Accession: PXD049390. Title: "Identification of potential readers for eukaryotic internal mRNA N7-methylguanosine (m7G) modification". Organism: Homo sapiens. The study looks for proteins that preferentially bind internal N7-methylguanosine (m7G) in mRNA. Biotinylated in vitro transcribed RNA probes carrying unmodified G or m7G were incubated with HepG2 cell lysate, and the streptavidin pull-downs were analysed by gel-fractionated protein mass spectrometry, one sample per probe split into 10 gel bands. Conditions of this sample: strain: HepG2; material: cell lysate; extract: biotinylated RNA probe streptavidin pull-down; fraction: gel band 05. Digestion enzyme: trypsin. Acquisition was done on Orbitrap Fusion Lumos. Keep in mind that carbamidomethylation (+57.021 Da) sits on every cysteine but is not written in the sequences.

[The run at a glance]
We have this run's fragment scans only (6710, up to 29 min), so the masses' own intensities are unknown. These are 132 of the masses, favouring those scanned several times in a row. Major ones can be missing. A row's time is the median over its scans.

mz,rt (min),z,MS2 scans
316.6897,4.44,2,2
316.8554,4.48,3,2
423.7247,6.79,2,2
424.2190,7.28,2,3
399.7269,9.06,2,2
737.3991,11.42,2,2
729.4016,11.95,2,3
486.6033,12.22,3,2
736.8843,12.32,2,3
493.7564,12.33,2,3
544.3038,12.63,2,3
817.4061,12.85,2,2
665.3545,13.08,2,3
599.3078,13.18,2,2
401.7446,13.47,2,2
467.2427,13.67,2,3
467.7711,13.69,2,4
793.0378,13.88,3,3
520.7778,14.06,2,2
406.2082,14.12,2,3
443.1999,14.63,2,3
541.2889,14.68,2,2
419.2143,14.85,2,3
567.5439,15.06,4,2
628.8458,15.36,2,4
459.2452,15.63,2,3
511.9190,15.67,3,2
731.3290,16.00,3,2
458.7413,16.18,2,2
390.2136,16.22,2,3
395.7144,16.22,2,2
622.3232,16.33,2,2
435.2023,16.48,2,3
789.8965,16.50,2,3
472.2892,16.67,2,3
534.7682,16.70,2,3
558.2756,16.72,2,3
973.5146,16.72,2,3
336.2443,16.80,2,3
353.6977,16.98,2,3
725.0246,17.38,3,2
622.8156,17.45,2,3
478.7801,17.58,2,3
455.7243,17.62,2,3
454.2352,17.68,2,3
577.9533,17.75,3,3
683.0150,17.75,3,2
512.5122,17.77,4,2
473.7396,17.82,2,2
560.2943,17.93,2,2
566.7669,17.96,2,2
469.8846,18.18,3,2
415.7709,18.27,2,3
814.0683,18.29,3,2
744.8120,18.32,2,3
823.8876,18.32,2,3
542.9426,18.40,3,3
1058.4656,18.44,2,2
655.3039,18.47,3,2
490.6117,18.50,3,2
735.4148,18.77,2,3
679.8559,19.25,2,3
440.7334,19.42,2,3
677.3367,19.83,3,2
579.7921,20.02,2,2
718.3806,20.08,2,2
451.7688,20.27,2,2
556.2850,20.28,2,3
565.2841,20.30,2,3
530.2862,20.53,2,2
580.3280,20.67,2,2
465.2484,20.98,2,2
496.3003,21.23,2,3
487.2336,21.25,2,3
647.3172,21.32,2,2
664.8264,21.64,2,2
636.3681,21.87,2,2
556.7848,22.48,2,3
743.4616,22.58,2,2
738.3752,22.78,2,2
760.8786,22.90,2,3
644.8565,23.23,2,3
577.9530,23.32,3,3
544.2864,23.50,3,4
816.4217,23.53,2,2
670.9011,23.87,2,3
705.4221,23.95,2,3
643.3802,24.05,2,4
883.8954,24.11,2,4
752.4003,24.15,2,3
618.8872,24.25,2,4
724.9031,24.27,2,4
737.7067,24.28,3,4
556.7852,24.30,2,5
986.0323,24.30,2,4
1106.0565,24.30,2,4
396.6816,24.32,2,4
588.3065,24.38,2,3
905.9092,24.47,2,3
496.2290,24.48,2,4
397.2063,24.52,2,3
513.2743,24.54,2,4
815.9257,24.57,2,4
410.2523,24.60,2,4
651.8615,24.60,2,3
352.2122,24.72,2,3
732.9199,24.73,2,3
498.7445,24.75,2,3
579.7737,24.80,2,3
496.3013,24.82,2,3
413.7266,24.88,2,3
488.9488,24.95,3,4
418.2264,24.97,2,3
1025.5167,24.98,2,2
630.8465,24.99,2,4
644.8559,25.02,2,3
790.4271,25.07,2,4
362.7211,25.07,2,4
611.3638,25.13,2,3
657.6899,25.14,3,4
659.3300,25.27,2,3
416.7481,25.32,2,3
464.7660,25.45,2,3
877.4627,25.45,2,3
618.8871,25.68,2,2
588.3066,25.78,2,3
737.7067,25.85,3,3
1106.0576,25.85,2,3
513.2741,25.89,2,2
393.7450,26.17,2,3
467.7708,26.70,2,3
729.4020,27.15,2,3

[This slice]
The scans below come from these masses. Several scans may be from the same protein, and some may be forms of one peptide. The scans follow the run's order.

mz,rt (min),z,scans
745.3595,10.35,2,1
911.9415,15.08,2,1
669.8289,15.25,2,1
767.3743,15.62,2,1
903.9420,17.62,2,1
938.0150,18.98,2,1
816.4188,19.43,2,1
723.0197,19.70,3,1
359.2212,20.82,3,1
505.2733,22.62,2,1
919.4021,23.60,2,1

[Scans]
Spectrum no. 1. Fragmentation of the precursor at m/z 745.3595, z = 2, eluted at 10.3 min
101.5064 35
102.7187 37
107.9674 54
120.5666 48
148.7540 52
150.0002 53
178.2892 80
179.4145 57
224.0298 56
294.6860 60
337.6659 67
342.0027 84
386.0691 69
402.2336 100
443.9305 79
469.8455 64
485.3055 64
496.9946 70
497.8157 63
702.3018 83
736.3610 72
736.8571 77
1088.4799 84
Suggested sequence: AREETDKEEPASK
Reliability: weak, 60%
Also possible: other - weak, 40%
Protein: Lupus La protein (SSB, P05455), if the peptide is right
Ions assigned: 402.2336 y4, 702.3018 b6, 736.3610 precursor-H2O++, 736.8571 precursor-NH3++, 1088.4799 b9

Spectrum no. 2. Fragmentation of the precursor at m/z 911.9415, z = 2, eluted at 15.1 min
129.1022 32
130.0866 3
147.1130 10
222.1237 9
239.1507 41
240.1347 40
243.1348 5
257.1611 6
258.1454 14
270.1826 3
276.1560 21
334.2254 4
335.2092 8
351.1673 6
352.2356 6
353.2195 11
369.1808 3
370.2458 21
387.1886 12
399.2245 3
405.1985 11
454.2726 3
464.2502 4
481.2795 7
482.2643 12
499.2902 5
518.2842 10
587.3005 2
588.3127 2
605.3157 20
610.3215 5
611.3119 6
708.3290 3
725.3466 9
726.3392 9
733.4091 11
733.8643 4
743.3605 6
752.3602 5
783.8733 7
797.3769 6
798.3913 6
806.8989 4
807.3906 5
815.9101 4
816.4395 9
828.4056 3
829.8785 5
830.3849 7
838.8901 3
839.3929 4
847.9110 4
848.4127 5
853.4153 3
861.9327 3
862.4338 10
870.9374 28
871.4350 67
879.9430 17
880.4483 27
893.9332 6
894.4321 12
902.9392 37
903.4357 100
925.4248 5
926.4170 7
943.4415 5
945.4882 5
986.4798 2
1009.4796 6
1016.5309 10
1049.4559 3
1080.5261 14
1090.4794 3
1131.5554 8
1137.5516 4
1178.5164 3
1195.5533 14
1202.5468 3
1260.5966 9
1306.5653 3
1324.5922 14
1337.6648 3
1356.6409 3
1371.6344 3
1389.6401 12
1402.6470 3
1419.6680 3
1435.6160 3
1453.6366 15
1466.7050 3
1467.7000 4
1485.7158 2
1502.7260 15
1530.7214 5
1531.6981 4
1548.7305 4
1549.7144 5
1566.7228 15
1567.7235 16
Suggested sequence: QKLEEDAEM(+15.99)KSLEEK
Reliability: very strong, 99%
Also possible: -
Protein: Lupus La protein (SSB, P05455)
Ions assigned: 129.1022 y1-H2O, 130.0866 y1-NH3, 147.1130 y1, 239.1507 b2-H2O, 240.1347 b2-NH3, 243.1348 LE internal, 257.1611 b2, 258.1454 y2-H2O, 276.1560 y2, 352.2356 b3-H2O, 353.2195 b3-NH3, 370.2458 b3, 387.1886 y3-H2O, 405.1985 y3, 481.2795 b4-H2O, 482.2643 b4-NH3, 499.2902 b4, 518.2842 y4, 587.3005 y5-H2O, 605.3157 y5, 610.3215 b5-H2O, 611.3119 b5-NH3, 725.3466 b6-H2O, 726.3392 b6-NH3, 733.4091 y6, 743.3605 b6, 783.8733 y13++, 797.3769 b7-NH3, 815.9101 y14-CH4SO++, 829.8785 b14-H2O++, 830.3849 b14-NH3++, 838.8901 b14++, 839.3929 y14-NH3++, 847.9110 y14++, 848.4127 y14++ M+1, 862.4338 y7-H2O, 879.9430 precursor-CH4SO++, 880.4483 y7, 902.9392 precursor-H2O++, 903.4357 precursor-NH3++, 925.4248 b8-H2O, 926.4170 b8-NH3, 943.4415 b8, 945.4882 y8-CH4SO, 1009.4796 y8, 1016.5309 y9-CH4SO, 1080.5261 y9, 1090.4794 b9, 1131.5554 y10-CH4SO, 1178.5164 y10-NH3, 1195.5533 y10, 1260.5966 y11-CH4SO, 1324.5922 y11, 1389.6401 y12-CH4SO, 1435.6160 y12-H2O, 1453.6366 y12, 1502.7260 y13-CH4SO, 1530.7214 b13-NH3, 1548.7305 y13-H2O, 1549.7144 y13-NH3, 1566.7228 y13, 1567.7235 y13 M+1

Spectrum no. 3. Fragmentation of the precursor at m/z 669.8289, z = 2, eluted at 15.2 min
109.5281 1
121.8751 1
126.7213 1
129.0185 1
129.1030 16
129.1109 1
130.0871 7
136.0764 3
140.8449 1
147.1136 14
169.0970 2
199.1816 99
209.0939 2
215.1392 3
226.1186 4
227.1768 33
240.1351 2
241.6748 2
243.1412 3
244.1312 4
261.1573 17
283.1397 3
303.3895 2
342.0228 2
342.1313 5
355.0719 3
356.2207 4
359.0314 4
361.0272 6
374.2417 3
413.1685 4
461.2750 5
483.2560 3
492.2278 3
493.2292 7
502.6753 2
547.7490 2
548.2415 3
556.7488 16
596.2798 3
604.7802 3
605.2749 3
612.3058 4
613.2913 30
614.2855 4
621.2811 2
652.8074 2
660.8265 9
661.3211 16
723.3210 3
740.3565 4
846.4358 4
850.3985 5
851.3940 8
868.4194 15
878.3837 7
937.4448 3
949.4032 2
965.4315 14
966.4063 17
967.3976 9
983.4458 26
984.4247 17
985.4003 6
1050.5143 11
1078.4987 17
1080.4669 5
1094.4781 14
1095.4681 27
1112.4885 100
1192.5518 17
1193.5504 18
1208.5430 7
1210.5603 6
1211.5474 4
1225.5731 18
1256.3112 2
Suggested sequence: IIEDQQESLNK with a sodium ion in place of a proton (+21.982 Da) (unlocalised)
Reliability: strong, 90%
Also possible: -
Protein: Lupus La protein (SSB, P05455)
Ions assigned: 129.1030 y1-H2O, 130.0871 y1-NH3, 147.1136 y1, 199.1816 a2, 227.1768 b2, 244.1312 y2-NH3, 261.1573 y2, 356.2207 b3, 374.2417 y3, 461.2750 y4, 492.2278 y8++, 547.7490 y9-H2O++, 556.7488 y9++, 604.7802 y10-NH3++, 612.3058 y5, 613.2913 y10++, 660.8265 precursor-H2O++, 661.3211 precursor-NH3++, 740.3565 y6, 850.3985 a7, 851.3940 y7-NH3, 868.4194 y7, 878.3837 b7, 965.4315 b8, 983.4458 y8, 1094.4781 y9-H2O, 1095.4681 y9-NH3, 1112.4885 y9, 1192.5518 b10, 1193.5504 b10 M+1, 1208.5430 y10-NH3, 1225.5731 y10

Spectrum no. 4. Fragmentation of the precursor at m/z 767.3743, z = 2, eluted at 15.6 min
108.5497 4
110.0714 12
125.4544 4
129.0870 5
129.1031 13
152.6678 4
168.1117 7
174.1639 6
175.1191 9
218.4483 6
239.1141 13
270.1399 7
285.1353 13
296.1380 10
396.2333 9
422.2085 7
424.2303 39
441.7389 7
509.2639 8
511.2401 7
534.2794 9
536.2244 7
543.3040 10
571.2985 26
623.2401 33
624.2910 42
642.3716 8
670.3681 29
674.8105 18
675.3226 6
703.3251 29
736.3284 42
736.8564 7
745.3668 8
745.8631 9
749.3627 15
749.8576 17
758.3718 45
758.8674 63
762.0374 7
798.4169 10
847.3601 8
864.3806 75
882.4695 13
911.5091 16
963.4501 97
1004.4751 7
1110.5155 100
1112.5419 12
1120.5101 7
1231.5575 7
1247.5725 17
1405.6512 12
Suggested sequence: KGTHFVQLCCQR
Reliability: very strong, 99%
Also possible: -
Protein: Methylcrotonoyl-CoA carboxylase beta chain, mitochondrial (MCCC2, Q9HCC0)
Ions assigned: 110.0714 Imm-H, 168.1117 b2-H2O, 175.1191 y1, 239.1141 TH internal, 285.1353 HF internal, 396.2333 a4, 424.2303 b4, 543.3040 a5, 571.2985 b5, 623.2401 y4, 624.2910 y9++, 642.3716 a6, 670.3681 b6, 674.8105 y10++, 703.3251 y11++, 736.3284 y5, 758.3718 precursor-H2O++, 758.8674 precursor-NH3++, 798.4169 b7, 847.3601 y6-NH3, 864.3806 y6, 911.5091 b8, 963.4501 y7, 1110.5155 y8, 1231.5575 b10, 1247.5725 y9, 1405.6512 y11

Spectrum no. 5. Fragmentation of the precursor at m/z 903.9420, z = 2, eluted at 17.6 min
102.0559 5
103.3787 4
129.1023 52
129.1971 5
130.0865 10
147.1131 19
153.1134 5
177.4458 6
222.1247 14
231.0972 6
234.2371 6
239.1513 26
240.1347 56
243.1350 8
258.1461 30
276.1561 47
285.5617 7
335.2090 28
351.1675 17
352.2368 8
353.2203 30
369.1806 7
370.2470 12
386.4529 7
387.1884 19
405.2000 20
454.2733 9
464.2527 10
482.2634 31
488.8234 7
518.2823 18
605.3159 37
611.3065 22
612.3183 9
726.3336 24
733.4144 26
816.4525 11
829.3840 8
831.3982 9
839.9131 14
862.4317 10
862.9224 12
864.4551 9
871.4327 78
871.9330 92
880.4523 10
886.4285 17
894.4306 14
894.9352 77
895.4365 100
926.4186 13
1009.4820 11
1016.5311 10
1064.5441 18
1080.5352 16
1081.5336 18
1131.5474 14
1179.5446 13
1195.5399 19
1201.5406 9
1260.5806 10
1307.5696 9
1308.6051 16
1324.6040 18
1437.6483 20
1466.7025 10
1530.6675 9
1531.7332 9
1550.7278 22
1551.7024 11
Against scan 2, the neutral mass is about 16.00 Da lighter. Shared peaks include scan 2's b3, y1, y2, y3, y4, y5 and y6. Moved by the same mass: that scan's y7 to 864.4551, y9 to 1064.5441, y10 to 1179.5446, y11 to 1308.6051, y12 to 1437.6483.
Suggested sequence: QKLEEDAEMKSLEEK
Reliability: very strong, 99%
Also possible: -
Protein: Lupus La protein (SSB, P05455)
Ions assigned: 102.0559 Imm-E, 129.1023 y1-H2O, 130.0865 y1-NH3, 147.1131 y1, 239.1513 b2-H2O, 240.1347 b2-NH3, 243.1350 LE internal, 258.1461 y2-H2O, 276.1561 y2, 352.2368 b3-H2O, 353.2203 b3-NH3, 370.2470 b3, 387.1884 y3-H2O, 405.2000 y3, 482.2634 b4-NH3, 518.2823 y4, 605.3159 y5, 611.3065 b5-NH3, 726.3336 b6-NH3, 733.4144 y6, 831.3982 y14-NH3++, 839.9131 y14++, 864.4551 y7, 894.9352 precursor-H2O++, 895.4365 precursor-NH3++, 926.4186 b8-NH3, 1064.5441 y9, 1179.5446 y10, 1308.6051 y11, 1437.6483 y12, 1531.7332 b13, 1550.7278 y13

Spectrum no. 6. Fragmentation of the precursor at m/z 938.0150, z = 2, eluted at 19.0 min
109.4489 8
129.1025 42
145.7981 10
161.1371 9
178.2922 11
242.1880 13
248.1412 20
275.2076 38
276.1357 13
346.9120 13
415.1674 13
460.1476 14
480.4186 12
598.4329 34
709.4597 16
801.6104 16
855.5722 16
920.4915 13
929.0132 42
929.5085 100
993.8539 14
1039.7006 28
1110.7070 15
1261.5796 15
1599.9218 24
Suggested sequence: QFSSADEAALKEPIIKK
Reliability: strong, 90%
Also possible: -
Protein: Methylcrotonoyl-CoA carboxylase beta chain, mitochondrial (MCCC2, Q9HCC0)
Ions assigned: 129.1025 y1-H2O, 242.1880 LK internal, 248.1412 a2, 275.2076 y2, 276.1357 b2, 598.4329 y5, 709.4597 y6-H2O, 855.5722 y7, 929.0132 precursor-H2O++, 929.5085 precursor-NH3++, 1039.7006 y9, 1110.7070 y10, 1599.9218 y15

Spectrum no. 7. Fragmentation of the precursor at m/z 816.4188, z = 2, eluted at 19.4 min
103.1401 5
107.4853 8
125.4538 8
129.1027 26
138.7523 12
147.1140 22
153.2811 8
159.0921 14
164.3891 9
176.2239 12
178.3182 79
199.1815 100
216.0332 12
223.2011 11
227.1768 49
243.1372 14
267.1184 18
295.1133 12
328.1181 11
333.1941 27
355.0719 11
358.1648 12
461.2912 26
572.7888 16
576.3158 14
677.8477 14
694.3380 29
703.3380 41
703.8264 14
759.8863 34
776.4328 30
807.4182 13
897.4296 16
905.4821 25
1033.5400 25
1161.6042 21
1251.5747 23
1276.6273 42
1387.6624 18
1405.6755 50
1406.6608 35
Against scan 3, this peptide measures about 293.18 Da heavier. Recurring here: scan 3's b2 and y1. Shifted by that mass: that scan's y5 to 905.4821 (y7 here), y6 to 1033.5400 (y8 here), y7 to 1161.6042 (y9 here), y8 to 1276.6273 (y10 here), y9 to 1405.6755 (y11 here).
Suggested sequence: IIEDQQESLN(+0.98)KWK
Reliability: very strong, 99%
Also possible: -
Protein: Lupus La protein (SSB, P05455)
Ions assigned: 129.1027 y1-H2O, 147.1140 y1, 159.0921 Imm-W, 199.1815 a2, 227.1768 b2, 243.1372 IE internal, 333.1941 y2, 358.1648 IED internal, 461.2912 y3, 572.7888 y9-NH3++, 576.3158 y4, 694.3380 y11-H2O++, 703.3380 y11++, 759.8863 y12++, 776.4328 y6, 807.4182 precursor-H2O++, 905.4821 y7, 1033.5400 y8, 1161.6042 y9, 1276.6273 y10, 1387.6624 y11-H2O, 1405.6755 y11

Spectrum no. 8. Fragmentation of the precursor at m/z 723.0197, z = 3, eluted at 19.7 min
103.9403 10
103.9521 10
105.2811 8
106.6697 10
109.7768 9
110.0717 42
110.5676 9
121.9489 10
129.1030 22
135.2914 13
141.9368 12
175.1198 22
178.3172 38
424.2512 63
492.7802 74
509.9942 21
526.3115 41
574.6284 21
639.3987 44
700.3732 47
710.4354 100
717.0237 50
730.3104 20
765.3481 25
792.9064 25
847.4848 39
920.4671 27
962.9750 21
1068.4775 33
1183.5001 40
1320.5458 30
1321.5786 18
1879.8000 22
Suggested sequence: SGVSDHWALDDHHALHLTR
Reliability: strong, 90%
Also possible: -
Protein: Methylcrotonoyl-CoA carboxylase beta chain, mitochondrial (MCCC2, Q9HCC0)
Ions assigned: 110.0717 Imm-H, 175.1198 y1, 424.2512 y7++, 492.7802 y8++, 526.3115 y4, 639.3987 y5, 710.4354 y6, 717.0237 precursor-H2O+++, 792.9064 y13++, 847.4848 y7, 1068.4775 b10, 1183.5001 b11, 1320.5458 b12

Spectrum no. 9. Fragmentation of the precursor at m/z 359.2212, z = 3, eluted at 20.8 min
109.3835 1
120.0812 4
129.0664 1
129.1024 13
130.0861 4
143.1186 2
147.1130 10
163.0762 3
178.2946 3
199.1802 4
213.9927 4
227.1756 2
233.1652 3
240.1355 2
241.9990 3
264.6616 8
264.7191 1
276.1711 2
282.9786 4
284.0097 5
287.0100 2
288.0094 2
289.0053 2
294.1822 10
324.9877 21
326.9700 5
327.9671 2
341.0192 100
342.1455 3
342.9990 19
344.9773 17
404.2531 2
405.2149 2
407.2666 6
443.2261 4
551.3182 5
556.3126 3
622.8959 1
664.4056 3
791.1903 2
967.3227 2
Suggested sequence: GAKEGIILFK
Reliability: very strong, 99%
Also possible: -
Protein: Lupus La protein (SSB, P05455)
Ions assigned: 120.0812 Imm-F, 129.0664 b2, 129.1024 y1-H2O, 130.0861 y1-NH3, 147.1130 y1, 240.1355 b3-NH3, 276.1711 y2-H2O, 294.1822 y2, 407.2666 y3, 443.2261 b5, 556.3126 b6

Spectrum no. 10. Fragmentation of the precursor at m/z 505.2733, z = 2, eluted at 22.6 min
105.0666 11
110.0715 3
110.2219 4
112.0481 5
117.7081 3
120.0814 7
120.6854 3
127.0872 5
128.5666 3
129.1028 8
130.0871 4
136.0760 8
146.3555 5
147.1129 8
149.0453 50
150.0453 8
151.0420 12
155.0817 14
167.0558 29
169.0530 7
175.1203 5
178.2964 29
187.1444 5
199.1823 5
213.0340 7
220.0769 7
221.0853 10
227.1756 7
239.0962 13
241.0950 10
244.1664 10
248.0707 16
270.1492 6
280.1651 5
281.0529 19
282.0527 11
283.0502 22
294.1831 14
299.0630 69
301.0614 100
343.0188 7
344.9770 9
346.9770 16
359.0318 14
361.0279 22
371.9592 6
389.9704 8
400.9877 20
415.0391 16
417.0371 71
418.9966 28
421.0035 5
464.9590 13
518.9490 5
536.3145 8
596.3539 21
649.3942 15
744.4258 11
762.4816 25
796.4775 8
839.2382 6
Suggested sequence: SCIILEFK
Reliability: strong, 90%
Also possible: -
Protein: Cleavage and polyadenylation specificity factor subunit 3 (CPSF3, Q9UKF6)
Ions assigned: 120.0814 Imm-F, 129.1028 y1-H2O, 130.0871 y1-NH3, 147.1129 y1, 220.0769 a2, 248.0707 b2, 294.1831 y2, 536.3145 y4, 649.3942 y5, 762.4816 y6

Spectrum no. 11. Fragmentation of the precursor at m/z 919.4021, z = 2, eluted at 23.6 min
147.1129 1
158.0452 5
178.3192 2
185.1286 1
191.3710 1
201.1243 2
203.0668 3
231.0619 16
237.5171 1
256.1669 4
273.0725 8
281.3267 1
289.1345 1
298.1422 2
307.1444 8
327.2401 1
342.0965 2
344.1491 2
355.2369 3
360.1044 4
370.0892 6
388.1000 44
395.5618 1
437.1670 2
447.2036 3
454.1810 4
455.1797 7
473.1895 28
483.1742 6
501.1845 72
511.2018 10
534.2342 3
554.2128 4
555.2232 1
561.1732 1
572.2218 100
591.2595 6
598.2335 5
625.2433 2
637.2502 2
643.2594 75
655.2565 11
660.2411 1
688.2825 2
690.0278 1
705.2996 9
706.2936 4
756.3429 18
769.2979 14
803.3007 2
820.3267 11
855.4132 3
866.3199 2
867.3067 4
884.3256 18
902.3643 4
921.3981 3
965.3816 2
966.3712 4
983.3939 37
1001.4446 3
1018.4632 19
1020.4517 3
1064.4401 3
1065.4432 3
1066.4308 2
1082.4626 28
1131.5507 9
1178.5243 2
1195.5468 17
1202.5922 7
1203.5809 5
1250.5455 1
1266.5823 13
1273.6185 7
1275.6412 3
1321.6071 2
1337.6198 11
Suggested sequence: (+42.01)-DDDIAALVVDNGSGM(+15.99)CK
Reliability: very strong, 99%
Also possible: -
Protein: Actin, cytoplasmic 1 (ACTB, P60709)
Ions assigned: 147.1129 y1, 158.0452 b1, 185.1286 IA internal, 203.0668 DD-CO internal, 231.0619 DD internal, 256.1669 IAA internal, 273.0725 b2, 289.1345 y2-H2O, 307.1444 y2, 344.1491 DDI internal, 355.2369 AALV internal, 360.1044 a3, 370.0892 b3-H2O, 388.1000 b3, 447.2036 y4-CH4SO, 454.1810 y3, 473.1895 a4, 483.1742 b4-H2O, 501.1845 b4, 511.2018 y4, 534.2342 y5-CH4SO, 554.2128 b5-H2O, 572.2218 b5, 591.2595 y6-CH4SO, 598.2335 y5, 625.2433 b6-H2O, 637.2502 y6-H2O, 643.2594 b6, 655.2565 y6, 705.2996 y7-CH4SO, 756.3429 b7, 769.2979 y7, 820.3267 y8-CH4SO, 855.4132 b8, 866.3199 y8-H2O, 867.3067 y8-NH3, 884.3256 y8, 965.3816 y9-H2O, 966.3712 y9-NH3, 983.3939 y9, 1018.4632 y10-CH4SO, 1065.4432 y10-NH3, 1082.4626 y10, 1131.5507 y11-CH4SO, 1178.5243 y11-NH3, 1195.5468 y11, 1202.5922 y12-CH4SO, 1266.5823 y12, 1273.6185 y13-CH4SO, 1337.6198 y13

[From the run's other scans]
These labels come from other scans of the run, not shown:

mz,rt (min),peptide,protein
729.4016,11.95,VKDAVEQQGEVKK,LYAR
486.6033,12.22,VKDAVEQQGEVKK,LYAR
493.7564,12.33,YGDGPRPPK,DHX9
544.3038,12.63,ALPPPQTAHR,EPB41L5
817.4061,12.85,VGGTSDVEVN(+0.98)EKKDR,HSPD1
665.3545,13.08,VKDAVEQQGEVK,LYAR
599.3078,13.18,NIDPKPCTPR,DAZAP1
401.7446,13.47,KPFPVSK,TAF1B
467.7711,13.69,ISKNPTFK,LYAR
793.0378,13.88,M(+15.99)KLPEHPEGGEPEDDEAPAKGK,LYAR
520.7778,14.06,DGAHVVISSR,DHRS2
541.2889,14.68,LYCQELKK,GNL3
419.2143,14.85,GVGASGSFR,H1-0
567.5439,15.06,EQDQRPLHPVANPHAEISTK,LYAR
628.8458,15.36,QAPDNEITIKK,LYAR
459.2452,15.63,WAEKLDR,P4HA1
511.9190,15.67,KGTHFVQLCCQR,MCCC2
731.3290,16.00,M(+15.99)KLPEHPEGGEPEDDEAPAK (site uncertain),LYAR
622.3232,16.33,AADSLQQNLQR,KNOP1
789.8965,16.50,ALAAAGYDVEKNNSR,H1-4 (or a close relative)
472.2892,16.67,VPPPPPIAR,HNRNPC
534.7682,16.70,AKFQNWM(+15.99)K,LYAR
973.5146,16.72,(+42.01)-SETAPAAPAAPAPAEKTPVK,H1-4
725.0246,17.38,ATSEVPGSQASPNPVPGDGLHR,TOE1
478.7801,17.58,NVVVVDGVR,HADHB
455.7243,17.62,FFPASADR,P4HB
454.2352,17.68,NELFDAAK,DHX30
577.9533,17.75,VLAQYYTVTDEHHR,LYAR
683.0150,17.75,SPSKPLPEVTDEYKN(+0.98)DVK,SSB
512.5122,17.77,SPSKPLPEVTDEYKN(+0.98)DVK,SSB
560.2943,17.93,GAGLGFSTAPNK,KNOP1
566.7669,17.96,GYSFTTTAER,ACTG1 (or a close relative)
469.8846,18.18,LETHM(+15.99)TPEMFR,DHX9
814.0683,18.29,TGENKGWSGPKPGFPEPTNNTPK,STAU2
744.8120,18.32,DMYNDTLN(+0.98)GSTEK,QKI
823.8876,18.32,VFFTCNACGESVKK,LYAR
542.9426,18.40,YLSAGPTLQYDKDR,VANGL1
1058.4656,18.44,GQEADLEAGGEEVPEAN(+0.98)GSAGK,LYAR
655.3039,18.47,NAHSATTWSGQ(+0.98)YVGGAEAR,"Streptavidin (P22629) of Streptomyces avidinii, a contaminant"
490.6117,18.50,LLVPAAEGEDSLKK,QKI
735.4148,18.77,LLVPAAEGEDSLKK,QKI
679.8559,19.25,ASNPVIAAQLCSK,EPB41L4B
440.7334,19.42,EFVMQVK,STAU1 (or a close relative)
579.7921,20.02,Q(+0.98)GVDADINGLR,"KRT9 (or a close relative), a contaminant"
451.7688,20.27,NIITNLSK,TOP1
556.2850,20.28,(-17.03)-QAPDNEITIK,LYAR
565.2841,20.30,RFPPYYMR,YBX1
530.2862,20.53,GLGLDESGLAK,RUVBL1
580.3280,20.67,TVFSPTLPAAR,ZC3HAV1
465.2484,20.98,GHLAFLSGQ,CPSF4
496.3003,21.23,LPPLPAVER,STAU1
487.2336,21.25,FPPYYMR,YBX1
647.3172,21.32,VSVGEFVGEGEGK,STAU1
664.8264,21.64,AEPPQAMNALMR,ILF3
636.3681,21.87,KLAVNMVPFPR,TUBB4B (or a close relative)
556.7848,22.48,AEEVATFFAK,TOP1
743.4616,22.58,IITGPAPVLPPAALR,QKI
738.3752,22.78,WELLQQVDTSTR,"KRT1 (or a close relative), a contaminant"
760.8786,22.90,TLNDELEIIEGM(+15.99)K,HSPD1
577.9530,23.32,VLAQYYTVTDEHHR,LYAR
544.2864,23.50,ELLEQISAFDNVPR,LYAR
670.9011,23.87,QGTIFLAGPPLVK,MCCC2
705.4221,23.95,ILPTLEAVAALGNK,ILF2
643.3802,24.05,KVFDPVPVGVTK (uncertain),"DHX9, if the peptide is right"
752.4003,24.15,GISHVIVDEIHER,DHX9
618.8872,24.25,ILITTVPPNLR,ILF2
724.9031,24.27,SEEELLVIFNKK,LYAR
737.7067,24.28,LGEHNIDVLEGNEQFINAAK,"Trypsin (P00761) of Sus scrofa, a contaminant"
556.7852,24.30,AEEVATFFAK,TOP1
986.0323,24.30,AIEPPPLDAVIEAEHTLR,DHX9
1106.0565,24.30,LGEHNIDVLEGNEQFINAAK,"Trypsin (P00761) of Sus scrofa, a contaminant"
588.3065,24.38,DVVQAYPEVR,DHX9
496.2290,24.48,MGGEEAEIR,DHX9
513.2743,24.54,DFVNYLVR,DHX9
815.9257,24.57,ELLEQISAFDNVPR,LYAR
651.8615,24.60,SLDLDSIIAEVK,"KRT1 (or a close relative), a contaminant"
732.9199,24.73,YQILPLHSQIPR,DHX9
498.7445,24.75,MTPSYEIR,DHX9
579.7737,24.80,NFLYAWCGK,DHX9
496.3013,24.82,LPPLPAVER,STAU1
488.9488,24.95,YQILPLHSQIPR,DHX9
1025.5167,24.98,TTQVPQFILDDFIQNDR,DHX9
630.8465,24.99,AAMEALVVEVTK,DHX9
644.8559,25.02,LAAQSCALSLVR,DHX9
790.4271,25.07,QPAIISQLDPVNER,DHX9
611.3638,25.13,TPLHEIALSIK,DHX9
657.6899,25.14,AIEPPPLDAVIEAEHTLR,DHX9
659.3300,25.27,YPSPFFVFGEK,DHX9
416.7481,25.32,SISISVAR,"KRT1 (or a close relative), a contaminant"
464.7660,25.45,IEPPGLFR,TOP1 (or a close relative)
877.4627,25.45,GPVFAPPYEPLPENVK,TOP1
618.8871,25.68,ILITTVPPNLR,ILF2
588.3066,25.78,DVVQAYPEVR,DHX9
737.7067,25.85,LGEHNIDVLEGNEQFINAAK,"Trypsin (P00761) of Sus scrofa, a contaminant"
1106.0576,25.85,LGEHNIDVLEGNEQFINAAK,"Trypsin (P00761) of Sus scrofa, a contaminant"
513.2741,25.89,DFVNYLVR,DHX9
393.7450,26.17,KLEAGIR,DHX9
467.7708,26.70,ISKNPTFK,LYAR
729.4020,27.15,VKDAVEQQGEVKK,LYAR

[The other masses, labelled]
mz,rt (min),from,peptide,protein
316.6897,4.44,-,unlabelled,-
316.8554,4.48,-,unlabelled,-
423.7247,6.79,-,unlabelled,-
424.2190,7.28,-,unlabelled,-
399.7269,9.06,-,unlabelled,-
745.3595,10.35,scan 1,AREETDKEEPASK (uncertain),"SSB, if the peptide is right"
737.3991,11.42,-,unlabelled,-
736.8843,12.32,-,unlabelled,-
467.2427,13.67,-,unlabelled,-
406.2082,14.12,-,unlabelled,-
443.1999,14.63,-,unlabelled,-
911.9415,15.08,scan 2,QKLEEDAEM(+15.99)KSLEEK,SSB
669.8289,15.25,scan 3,"IIEDQQESLNK and a sodium ion in place of a proton (+21.982 Da), position not fixed by the fragments",SSB
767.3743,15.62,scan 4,KGTHFVQLCCQR,MCCC2
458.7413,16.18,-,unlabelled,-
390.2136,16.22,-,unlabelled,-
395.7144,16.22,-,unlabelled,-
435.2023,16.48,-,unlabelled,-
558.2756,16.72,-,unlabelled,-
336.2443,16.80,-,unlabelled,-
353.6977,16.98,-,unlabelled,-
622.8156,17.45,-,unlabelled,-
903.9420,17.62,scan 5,QKLEEDAEMKSLEEK,SSB
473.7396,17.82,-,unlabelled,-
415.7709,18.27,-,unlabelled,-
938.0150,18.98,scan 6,QFSSADEAALKEPIIKK,MCCC2
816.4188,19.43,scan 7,IIEDQQESLN(+0.98)KWK,SSB
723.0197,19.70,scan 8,SGVSDHWALDDHHALHLTR,MCCC2
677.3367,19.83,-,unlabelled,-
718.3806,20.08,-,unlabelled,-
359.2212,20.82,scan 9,GAKEGIILFK,SSB
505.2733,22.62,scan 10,SCIILEFK,CPSF3
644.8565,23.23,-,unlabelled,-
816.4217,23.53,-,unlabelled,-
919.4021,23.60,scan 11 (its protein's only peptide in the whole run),(+42.01)-DDDIAALVVDNGSGM(+15.99)CK,ACTB (rests on one peptide)
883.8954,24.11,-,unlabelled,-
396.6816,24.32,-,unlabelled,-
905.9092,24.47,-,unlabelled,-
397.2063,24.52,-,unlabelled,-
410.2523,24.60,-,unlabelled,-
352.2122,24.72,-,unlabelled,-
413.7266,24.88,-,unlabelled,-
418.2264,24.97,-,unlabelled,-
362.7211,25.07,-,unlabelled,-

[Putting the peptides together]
- Scans 2, 3, 5, 7 and 9: 4 peptides of Lupus La protein (SSB, P05455). These scans cover residues 215-229, 267-276 and 318-330 of its 408 residues. Scan 1 may belong here too.
- Scans 4, 6 and 8: 3 peptides of Methylcrotonoyl-CoA carboxylase beta chain, mitochondrial (MCCC2, Q9HCC0). These scans cover residues 270-288, 383-394 and 496-512 of its 563 residues.